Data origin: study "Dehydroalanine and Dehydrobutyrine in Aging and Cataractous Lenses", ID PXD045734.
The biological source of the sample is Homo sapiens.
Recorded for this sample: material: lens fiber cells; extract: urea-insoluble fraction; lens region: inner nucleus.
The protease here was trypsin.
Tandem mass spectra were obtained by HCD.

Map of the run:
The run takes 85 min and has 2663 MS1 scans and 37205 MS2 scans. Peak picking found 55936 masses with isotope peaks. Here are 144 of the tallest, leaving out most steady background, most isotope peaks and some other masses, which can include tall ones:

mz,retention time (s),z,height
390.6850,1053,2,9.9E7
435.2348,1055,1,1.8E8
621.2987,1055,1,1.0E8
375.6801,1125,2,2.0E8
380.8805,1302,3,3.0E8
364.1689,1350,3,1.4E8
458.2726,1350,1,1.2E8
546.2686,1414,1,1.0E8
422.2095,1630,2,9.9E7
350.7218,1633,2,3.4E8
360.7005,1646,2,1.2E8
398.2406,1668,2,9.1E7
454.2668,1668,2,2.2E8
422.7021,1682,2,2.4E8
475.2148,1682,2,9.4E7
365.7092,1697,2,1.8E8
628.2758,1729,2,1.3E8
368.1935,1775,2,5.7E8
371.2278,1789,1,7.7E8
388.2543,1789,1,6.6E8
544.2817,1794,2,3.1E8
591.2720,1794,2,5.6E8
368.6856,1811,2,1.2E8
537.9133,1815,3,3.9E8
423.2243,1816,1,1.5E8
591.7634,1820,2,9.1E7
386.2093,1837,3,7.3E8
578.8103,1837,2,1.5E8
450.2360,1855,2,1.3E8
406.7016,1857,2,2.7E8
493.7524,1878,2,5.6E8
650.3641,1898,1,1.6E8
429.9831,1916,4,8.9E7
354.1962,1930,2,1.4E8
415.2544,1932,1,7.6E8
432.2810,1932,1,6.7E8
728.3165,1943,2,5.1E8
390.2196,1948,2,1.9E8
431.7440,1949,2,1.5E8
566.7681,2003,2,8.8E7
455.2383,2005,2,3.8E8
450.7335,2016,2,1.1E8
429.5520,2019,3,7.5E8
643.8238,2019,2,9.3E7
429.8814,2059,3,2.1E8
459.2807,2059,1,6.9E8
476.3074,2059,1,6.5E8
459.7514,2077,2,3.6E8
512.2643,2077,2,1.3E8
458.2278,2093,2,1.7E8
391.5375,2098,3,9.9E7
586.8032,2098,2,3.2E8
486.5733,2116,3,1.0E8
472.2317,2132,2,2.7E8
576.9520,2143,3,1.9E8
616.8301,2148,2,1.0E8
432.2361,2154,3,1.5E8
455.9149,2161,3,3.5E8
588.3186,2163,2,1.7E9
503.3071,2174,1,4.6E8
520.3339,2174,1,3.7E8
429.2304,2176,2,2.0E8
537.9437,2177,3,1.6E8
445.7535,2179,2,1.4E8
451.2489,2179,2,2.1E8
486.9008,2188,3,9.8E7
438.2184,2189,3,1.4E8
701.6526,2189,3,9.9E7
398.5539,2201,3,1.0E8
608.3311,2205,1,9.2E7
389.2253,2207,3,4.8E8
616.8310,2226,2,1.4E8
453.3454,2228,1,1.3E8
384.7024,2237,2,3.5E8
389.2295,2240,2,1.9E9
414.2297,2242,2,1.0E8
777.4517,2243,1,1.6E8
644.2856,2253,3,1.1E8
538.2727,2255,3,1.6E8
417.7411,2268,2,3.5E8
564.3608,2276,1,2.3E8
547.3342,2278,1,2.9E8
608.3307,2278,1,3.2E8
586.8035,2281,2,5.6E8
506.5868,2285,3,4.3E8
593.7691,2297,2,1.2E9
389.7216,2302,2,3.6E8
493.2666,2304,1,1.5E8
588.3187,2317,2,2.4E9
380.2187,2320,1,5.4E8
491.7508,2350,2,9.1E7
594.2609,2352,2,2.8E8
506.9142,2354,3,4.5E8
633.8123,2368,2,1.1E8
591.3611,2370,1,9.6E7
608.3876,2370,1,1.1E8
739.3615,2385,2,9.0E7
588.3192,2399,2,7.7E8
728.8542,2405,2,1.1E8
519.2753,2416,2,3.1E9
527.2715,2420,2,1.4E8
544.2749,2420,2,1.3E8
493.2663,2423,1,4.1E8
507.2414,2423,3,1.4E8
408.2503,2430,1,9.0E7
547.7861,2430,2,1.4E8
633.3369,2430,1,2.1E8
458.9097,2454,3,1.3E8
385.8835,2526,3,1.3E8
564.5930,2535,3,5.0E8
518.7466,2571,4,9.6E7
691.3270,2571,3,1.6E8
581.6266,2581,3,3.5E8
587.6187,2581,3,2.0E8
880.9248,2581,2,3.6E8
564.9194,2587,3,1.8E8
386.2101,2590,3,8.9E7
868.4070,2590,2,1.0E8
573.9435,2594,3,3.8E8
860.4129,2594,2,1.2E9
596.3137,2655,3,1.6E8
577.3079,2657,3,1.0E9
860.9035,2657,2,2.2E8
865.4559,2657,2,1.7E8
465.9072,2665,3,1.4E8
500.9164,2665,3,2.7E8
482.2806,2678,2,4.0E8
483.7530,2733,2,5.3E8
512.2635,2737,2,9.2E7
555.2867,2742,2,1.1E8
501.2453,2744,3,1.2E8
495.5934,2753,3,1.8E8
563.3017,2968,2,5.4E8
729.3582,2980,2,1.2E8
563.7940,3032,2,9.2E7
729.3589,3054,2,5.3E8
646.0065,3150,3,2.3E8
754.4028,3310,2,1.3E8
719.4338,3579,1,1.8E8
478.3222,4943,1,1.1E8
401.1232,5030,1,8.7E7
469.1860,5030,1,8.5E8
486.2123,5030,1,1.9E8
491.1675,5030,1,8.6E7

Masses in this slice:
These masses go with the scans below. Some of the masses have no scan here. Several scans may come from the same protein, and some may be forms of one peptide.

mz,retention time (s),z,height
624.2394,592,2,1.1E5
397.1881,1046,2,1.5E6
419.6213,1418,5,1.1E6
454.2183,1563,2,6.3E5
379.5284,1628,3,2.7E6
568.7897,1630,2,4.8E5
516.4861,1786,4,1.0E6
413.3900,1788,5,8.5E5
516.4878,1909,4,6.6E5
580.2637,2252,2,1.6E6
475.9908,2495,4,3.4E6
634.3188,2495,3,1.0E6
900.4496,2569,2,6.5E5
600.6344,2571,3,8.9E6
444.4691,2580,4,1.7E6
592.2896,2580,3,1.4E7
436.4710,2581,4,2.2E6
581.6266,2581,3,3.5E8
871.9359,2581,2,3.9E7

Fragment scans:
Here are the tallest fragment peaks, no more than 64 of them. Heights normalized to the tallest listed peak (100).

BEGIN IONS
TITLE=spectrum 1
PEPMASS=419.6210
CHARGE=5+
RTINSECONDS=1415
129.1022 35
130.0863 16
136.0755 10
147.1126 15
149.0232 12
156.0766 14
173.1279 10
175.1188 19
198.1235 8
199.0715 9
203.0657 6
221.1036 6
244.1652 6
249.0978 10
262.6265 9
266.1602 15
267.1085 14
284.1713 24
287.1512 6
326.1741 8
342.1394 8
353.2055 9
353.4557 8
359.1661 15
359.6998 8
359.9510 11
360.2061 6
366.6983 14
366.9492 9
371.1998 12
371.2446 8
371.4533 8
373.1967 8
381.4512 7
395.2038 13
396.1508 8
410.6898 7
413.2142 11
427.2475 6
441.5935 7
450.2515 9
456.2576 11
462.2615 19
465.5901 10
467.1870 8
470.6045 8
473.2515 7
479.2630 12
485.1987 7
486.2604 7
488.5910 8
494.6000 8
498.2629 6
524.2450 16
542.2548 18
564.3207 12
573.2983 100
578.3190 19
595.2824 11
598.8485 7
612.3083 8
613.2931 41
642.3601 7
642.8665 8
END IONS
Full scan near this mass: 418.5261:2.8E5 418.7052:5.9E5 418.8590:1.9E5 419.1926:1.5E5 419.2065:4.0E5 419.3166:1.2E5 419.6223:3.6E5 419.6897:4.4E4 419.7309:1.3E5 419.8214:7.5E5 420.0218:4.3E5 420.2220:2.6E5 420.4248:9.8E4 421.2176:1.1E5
Top hit: (cam)-NLQAEYDRLKQQHEHK 35%
Ions assigned: 129.1022 y1-H2O | 130.0863 y1-NH3 | 136.0755 imm Y | 147.1126 y1 | 266.1602 y2-H2O | 284.1713 y2 | 395.2038 b3-H2O | 413.2142 b3 | 524.2450 b8++ | 595.2824 b5-H2O | 613.2931 b5

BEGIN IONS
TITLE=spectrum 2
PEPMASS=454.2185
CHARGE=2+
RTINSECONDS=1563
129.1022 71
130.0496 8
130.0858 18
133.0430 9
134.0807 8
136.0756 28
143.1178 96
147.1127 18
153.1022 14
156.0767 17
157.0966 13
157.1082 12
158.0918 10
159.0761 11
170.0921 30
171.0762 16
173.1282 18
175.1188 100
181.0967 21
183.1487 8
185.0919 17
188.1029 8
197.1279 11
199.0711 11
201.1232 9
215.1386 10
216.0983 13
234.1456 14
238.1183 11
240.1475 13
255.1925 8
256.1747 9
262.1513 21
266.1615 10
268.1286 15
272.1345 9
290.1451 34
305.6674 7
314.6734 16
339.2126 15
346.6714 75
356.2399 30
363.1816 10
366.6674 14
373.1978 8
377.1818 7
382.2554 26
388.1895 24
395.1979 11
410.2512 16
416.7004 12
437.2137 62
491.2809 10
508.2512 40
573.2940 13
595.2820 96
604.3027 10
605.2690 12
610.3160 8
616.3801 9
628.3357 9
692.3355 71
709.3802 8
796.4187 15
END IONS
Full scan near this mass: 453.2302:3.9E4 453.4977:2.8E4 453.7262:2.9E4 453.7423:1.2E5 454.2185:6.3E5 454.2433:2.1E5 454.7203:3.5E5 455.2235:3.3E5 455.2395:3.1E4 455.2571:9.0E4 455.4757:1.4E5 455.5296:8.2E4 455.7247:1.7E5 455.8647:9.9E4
Top hit: GGTPSAFDR 99%
Ions assigned: 157.0966 int(PS-CO) | 157.1082 y1-H2O | 158.0918 y1-NH3 | 159.0761 int(GT) | 175.1188 y1 | 185.0919 int(PS) | 188.1029 a3 | 216.0983 b3 | 272.1345 y2-H2O | 290.1451 y2 | 346.6714 y6++ | 388.1895 y7-H2O++ | 416.7004 y8-H2O++ | 437.2137 y3 | 508.2512 y4 | 595.2820 y5 | 692.3355 y6

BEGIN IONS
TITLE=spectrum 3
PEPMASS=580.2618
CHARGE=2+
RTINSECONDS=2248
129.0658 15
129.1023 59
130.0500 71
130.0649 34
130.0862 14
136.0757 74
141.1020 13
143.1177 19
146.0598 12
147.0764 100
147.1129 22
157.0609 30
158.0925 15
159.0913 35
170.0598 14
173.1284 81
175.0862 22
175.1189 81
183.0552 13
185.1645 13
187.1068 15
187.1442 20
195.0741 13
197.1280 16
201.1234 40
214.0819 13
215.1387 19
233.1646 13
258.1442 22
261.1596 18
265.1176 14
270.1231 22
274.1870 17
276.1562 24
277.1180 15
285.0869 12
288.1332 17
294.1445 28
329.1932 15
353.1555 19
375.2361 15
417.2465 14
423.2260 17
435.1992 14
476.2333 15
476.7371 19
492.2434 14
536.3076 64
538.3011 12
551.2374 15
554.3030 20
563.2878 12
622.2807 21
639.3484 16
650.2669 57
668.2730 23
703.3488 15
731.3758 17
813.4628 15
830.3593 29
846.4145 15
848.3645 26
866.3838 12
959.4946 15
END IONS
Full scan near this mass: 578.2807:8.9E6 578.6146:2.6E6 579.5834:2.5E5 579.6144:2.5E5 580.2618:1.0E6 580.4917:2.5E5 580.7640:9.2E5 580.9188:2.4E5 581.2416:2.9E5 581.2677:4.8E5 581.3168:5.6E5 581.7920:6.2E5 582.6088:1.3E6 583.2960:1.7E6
Top hit: EWGSHAPTFQ 45%
Ions assigned: 129.0658 y1-H2O | 130.0500 y1-NH3 | 147.0764 y1 | 159.0913 imm W | 277.1180 y2-NH3 | 288.1332 a2 | 294.1445 y2 | 353.1555 int(GSHA) | 492.2434 y4 | 563.2878 y5 | 650.2669 b6-H2O | 668.2730 b6 | 848.3645 b8-H2O | 866.3838 b8

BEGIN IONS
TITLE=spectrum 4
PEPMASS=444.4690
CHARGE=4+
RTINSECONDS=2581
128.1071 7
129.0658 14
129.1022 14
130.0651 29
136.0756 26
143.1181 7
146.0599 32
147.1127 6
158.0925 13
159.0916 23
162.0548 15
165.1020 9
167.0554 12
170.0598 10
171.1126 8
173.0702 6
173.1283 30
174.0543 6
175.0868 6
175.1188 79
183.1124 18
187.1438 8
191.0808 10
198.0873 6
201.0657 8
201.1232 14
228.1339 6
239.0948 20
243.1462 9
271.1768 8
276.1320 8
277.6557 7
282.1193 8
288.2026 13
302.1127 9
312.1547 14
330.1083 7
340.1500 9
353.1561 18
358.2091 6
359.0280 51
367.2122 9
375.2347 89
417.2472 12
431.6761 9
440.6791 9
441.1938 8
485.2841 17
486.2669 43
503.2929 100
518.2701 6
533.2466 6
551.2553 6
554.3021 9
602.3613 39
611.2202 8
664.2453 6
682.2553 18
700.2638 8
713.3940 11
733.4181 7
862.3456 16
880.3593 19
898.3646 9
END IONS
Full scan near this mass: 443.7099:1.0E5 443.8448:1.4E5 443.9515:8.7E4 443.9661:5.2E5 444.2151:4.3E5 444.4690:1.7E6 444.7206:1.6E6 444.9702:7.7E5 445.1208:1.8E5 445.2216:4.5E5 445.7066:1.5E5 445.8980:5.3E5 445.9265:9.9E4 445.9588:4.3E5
Top hit: EW(diox)GSHAPTFQVQSIR 85%
Ions assigned: 158.0925 y1-NH3 | 159.0916 imm W | 173.1283 int(SI-CO) | 175.1188 y1 | 183.1124 int(SI-H2O) | 201.1232 int(SI) | 228.1339 int(QV) | 243.1462 y4-H2O++ | 271.1768 y2-NH3 | 276.1320 int(FQ) | 282.1193 int(GSH) | 288.2026 y2 | 330.1083 b2-H2O | 353.1561 int(GSHA) | 358.2091 y3-NH3 | 375.2347 y3 | 440.6791 b8-H2O++ | 485.2841 y4-H2O | 486.2669 y4-NH3 | 503.2929 y4 | 602.3613 y5 | 611.2202 b5-H2O | 682.2553 b6-H2O | 700.2638 b6 | 713.3940 y6-NH3 | 880.3593 b8-H2O | 898.3646 b8

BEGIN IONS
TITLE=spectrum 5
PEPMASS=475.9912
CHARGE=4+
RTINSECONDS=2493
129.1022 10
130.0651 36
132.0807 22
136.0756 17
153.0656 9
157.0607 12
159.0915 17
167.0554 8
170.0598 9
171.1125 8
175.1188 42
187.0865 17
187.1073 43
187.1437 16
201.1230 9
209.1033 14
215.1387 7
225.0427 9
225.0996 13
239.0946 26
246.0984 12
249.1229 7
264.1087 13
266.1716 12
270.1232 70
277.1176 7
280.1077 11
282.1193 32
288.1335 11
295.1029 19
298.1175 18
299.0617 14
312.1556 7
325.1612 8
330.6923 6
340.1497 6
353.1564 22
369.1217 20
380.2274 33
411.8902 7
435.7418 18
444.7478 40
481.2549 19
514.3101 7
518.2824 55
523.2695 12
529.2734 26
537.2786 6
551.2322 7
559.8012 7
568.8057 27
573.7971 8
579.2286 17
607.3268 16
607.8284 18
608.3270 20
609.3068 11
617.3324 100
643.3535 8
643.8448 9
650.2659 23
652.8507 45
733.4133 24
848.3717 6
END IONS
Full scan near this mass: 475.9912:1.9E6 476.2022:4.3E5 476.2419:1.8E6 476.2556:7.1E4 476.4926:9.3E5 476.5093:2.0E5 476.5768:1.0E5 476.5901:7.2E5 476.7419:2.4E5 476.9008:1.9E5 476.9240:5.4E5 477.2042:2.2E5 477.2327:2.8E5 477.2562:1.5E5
Top hit: EWGSHAPTFQ(deam)VQ(deam)SIRR 99%
Ions assigned: 159.0915 imm W | 175.1188 y1 | 201.1230 int(SI) | 209.1033 int(HA) | 225.0996 int(SH) | 249.1229 int(TF) | 264.1087 int(GSH-H2O) | 266.1716 y4++ | 277.1176 int(FQ(deam)) | 282.1193 int(GSH) | 288.1335 a2 | 298.1175 b2-H2O | 330.6923 y5++ | 353.1564 int(GSHA) | 380.2274 y6++ | 411.8902 y10+++ | 435.7418 y7-H2O++ | 444.7478 y7++ | 481.2549 y12+++ | 514.3101 y4-NH3 | 518.2824 y8++ | 529.2734 y14+++ | 559.8012 y9-H2O++ | 568.8057 y9++ | 579.2286 b5-H2O | 608.3270 y10-H2O++ | 617.3324 y10++ | 643.3535 y5-NH3 | 643.8448 y11-H2O++ | 650.2659 b6-H2O | 652.8507 y11++ | 848.3717 b8-H2O

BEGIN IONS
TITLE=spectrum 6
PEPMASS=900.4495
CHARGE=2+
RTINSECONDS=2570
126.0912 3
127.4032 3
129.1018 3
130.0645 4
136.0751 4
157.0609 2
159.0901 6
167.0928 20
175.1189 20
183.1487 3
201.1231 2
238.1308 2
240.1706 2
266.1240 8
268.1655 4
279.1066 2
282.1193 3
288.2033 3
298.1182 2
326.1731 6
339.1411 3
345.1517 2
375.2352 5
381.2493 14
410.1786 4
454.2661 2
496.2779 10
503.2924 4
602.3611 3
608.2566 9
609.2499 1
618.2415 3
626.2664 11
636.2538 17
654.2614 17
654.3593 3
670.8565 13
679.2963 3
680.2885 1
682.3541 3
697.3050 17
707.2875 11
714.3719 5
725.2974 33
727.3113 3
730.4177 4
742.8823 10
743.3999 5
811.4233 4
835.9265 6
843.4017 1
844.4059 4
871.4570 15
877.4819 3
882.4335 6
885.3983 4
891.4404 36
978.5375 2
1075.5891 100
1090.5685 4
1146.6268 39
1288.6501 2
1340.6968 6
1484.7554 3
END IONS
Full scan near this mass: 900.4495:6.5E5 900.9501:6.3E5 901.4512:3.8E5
Against scan 4, the neutral mass is about 25.04 Da heavier. The peaks in common include scan 4's y1, y2, y3, y4 and y5. Moved by the same mass: that scan's b6 to 725.2974.
Top hit: EWGSH(cam)APTFQVQSIR 90%
Ions assigned: 159.0901 imm W | 175.1189 y1 | 201.1231 int(SI) | 238.1308 int(H(cam)A-CO) | 266.1240 int(H(cam)A) | 282.1193 int(SH(cam)) | 288.2033 y2 | 298.1182 b2-H2O | 339.1411 int(GSH(cam)) | 345.1517 a3 | 375.2352 y3 | 410.1786 int(GSH(cam)A) | 503.2924 y4 | 602.3611 y5 | 626.2664 a5 | 636.2538 b5-H2O | 654.2614 b5 | 670.8565 y11++ | 697.3050 a6 | 707.2875 b6-H2O | 714.3719 y12++ | 725.2974 b6 | 730.4177 y6 | 742.8823 y13++ | 835.9265 y14++ | 877.4819 y7 | 891.4404 precursor-H2O++ | 978.5375 y8 | 1075.5891 y9 | 1146.6268 y10 | 1340.6968 y11 | 1484.7554 y13

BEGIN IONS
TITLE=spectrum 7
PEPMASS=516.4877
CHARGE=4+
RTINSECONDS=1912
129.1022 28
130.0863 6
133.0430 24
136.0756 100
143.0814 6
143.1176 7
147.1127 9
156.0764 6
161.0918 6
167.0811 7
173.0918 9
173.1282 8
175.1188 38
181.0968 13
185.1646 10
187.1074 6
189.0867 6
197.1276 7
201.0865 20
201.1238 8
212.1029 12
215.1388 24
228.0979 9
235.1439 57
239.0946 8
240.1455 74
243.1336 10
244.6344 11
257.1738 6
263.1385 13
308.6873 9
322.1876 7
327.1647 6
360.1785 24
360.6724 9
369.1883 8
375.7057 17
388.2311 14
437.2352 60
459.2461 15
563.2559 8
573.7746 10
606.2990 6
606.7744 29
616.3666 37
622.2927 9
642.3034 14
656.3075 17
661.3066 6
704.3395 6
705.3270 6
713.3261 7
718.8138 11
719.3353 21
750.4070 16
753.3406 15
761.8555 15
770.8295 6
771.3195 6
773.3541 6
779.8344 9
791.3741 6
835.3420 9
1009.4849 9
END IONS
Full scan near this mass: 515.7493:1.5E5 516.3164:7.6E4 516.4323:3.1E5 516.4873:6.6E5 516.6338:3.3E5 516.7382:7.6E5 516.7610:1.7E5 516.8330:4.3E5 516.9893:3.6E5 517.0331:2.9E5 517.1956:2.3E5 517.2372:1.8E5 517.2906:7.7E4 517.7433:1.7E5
Top hit: YVLEC(cam)DHHSGDYKHFR 99%
Ions assigned: 133.0430 imm C(cam) | 136.0756 imm Y | 175.1188 y1 | 235.1439 a2 | 263.1385 b2 | 322.1876 y2 | 375.7057 y5++ | 459.2461 y3 | 573.7746 y9++ | 642.3034 y10++ | 750.4070 y5 | 770.8295 y12-H2O++ | 771.3195 y12-NH3++ | 779.8344 y12++ | 835.3420 y13-H2O++ | 1009.4849 y8

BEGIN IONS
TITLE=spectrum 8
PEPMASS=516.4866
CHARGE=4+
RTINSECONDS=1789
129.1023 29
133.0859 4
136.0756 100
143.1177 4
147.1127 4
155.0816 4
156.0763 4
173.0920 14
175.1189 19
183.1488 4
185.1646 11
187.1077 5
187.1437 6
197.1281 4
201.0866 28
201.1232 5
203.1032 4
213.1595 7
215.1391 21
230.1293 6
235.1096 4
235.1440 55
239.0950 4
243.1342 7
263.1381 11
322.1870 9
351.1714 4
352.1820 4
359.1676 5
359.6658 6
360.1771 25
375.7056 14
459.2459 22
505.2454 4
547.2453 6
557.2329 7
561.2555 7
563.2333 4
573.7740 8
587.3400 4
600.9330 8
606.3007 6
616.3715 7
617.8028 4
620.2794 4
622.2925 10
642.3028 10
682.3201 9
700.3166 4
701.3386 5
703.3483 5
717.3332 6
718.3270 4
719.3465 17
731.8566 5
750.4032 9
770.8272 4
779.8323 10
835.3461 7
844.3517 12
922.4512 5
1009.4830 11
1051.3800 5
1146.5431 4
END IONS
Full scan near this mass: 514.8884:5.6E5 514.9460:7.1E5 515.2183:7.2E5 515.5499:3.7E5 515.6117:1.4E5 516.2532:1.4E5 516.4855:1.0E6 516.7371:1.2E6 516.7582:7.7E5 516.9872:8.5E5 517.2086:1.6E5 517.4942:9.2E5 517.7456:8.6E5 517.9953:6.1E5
The same precursor as scan 7, but 2 min earlier. Shared peaks include that scan's y2, y3, y5, y5++, y8, y9++, y10++ and y12++.
Top hit: YVLEC(cam)DHHSGDYKHFR 99%
Ions assigned: 136.0756 imm Y | 175.1189 y1 | 185.1646 int(VL-CO) | 213.1595 int(VL) | 215.1391 int(LE-CO) | 230.1293 y3++ | 235.1440 a2 | 243.1342 int(LE) | 263.1381 b2 | 322.1870 y2 | 375.7056 y5++ | 459.2459 y3 | 505.2454 y8++ | 563.2333 y13+++ | 573.7740 y9++ | 587.3400 y4 | 600.9330 y14+++ | 642.3028 y10++ | 750.4032 y5 | 770.8272 y12-H2O++ | 779.8323 y12++ | 835.3461 y13-H2O++ | 844.3517 y13++ | 922.4512 y7 | 1009.4830 y8 | 1146.5431 y9

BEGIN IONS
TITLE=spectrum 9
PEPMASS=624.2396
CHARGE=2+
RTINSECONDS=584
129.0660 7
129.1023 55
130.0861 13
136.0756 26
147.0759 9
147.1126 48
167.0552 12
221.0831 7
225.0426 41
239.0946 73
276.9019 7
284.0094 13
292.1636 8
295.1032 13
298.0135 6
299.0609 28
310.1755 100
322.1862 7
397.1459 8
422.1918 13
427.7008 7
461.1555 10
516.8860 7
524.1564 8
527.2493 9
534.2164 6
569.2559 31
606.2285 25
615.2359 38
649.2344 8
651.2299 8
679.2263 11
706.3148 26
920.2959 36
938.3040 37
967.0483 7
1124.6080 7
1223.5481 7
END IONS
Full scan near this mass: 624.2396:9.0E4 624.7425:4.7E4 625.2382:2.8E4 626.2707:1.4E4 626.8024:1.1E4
Top hit: EC(cam)DHHSGDYK 99%
Ions assigned: 129.1023 y1-H2O | 130.0861 y1-NH3 | 136.0756 imm Y | 147.1126 y1 | 292.1636 y2-H2O | 310.1755 y2 | 397.1459 int(HSGD) | 422.1918 y7++ | 524.1564 b4-H2O | 569.2559 y5 | 615.2359 precursor-H2O++ | 651.2299 a5 | 679.2263 b5 | 706.3148 y6 | 920.2959 b8-H2O | 938.3040 b8

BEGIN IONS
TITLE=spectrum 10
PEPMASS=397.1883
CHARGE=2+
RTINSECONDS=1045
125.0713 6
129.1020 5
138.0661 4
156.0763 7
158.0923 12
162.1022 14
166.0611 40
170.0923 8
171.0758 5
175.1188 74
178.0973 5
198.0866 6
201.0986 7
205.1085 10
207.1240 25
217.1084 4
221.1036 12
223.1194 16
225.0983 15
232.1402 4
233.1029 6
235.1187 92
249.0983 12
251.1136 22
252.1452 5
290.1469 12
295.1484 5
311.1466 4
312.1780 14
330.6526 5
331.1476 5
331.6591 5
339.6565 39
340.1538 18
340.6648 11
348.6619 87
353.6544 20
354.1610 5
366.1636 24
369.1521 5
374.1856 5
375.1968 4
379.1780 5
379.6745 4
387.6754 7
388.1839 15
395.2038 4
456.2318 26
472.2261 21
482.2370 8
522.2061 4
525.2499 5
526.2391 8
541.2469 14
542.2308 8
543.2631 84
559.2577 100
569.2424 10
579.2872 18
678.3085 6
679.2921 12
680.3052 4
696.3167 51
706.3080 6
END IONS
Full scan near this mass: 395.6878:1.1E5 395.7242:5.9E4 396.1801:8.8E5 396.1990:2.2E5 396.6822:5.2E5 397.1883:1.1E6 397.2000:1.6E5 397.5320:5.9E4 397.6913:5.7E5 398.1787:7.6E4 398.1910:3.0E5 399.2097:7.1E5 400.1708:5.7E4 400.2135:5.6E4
Top hit: no peptide assigned

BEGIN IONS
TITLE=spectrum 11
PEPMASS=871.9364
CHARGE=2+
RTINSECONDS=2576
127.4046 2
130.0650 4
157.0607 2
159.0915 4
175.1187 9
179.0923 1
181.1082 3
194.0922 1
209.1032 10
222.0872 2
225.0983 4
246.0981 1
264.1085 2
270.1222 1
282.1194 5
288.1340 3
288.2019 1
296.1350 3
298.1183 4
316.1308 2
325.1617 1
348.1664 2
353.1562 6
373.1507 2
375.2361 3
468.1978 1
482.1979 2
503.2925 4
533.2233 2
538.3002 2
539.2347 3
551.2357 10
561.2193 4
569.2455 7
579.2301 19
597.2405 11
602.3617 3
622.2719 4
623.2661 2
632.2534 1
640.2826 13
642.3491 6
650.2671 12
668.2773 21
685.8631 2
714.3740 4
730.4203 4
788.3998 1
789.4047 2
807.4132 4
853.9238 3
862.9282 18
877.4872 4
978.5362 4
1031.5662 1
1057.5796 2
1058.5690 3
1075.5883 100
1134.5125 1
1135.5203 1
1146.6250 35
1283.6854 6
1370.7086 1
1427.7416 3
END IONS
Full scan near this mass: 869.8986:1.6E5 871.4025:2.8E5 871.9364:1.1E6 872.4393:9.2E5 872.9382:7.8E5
Relative to scan 6, the neutral mass is about 57.03 Da lighter. Shared peaks include that scan's y3, y4, y5, y6, y7, y8, y9 and y10. Moved by the same mass, divided by the ion's charge: scan 6's b5 to 597.2405, b6 to 668.2773, y11 to 1283.6854, y11++ to 642.3491, y12++ to 685.8631.
Top hit: EWGSHAPTFQVQSIR 99%
Ions assigned: 159.0915 imm W | 175.1187 y1 | 181.1082 int(HA-CO) | 209.1032 int(HA) | 225.0983 int(SH) | 264.1085 int(GSH-H2O) | 282.1194 int(GSH) | 288.1340 a2 | 288.2019 y2 | 296.1350 int(SHA) | 298.1183 b2-H2O | 316.1308 b2 | 353.1562 int(GSHA) | 373.1507 b3 | 375.2361 y3 | 468.1978 int(WGSH) | 503.2925 y4 | 538.3002 y9++ | 569.2455 a5 | 579.2301 b5-H2O | 597.2405 b5 | 602.3617 y5 | 640.2826 a6 | 642.3491 y11++ | 650.2671 b6-H2O | 668.2773 b6 | 685.8631 y12++ | 714.3740 y13++ | 730.4203 y6 | 807.4132 y14++ | 862.9282 precursor-H2O++ | 877.4872 y7 | 978.5362 y8 | 1057.5796 y9-H2O | 1058.5690 y9-NH3 | 1075.5883 y9 | 1146.6250 y10 | 1283.6854 y11 | 1370.7086 y12 | 1427.7416 y13

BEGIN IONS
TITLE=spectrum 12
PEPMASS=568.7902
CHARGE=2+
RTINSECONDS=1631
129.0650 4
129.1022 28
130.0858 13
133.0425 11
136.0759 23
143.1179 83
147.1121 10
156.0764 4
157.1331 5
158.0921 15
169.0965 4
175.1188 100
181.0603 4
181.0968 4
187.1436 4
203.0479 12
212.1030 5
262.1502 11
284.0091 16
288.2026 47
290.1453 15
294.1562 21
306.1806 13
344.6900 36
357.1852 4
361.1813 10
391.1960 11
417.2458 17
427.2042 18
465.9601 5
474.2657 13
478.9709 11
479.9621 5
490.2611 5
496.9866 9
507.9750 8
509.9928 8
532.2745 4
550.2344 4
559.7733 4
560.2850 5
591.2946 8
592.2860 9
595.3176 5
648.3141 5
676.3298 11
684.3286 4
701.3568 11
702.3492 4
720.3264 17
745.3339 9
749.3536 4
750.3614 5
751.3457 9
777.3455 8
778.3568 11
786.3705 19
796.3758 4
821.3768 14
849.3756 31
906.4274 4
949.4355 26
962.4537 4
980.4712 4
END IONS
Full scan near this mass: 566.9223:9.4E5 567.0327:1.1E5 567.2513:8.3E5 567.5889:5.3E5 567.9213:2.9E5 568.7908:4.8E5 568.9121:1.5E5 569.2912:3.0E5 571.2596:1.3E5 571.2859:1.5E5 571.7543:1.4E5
Top hit: RFDEATQ(deam)LR 95%
Ions assigned: 158.0921 y1-NH3 | 175.1188 y1 | 288.2026 y2 | 417.2458 y3 | 559.7733 precursor-H2O++ | 560.2850 precursor-NH3++ | 701.3568 y6-NH3 | 720.3264 b6 | 821.3768 a7 | 849.3756 b7 | 962.4537 b8 | 980.4712 y8

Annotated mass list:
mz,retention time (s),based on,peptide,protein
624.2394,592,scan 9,EC(cam)DHHSGDYK,CRYBA4
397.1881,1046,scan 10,unknown,-
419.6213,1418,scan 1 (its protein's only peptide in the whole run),(cam)-NLQAEYDRLKQQHEHK (only a guess),"DMD, if the peptide is right (rests on one peptide)"
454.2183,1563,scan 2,GGTPSAFDR,PFKL (or a close relative)
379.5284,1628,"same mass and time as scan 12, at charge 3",RFDEATQ(deam)LR,PFKL
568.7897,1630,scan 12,RFDEATQ(deam)LR,PFKL
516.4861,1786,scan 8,YVLEC(cam)DHHSGDYKHFR,CRYBA4
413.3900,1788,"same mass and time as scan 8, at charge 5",YVLEC(cam)DHHSGDYKHFR,CRYBA4
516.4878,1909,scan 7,YVLEC(cam)DHHSGDYKHFR,CRYBA4
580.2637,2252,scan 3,EWGSHAPTFQ (only a guess),"CRYBA4, if the peptide is right"
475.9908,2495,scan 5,EWGSHAPTFQ(deam)VQ(deam)SIRR,CRYBA4
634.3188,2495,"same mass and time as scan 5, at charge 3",EWGSHAPTFQ(deam)VQ(deam)SIRR,CRYBA4
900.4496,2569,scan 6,EWGSH(cam)APTFQVQSIR,CRYBA4
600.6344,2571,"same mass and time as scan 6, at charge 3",EWGSH(cam)APTFQVQSIR,CRYBA4
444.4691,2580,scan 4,EW(diox)GSHAPTFQVQSIR,CRYBA4
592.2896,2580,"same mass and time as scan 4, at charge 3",EW(diox)GSHAPTFQVQSIR,CRYBA4
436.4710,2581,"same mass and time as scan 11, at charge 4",EWGSHAPTFQVQSIR,CRYBA4
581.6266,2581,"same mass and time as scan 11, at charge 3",EWGSHAPTFQVQSIR,CRYBA4
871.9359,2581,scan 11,EWGSHAPTFQVQSIR,CRYBA4

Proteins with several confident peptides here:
- Scans 2 and 12: 2 peptides of ATP-dependent 6-phosphofructokinase, liver type (PFKL, P17858). These scans cover residues 302-310 and 366-374 of its 780 residues. 1 of the peptides could also come from a close relative.
- Scans 4, 5, 6, 7, 8, 9 and 11: 4 peptides of Beta-crystallin A4 (CRYBA4, P53673). These scans cover residues 162-193 of its 196 residues. Scan 3 may belong here too.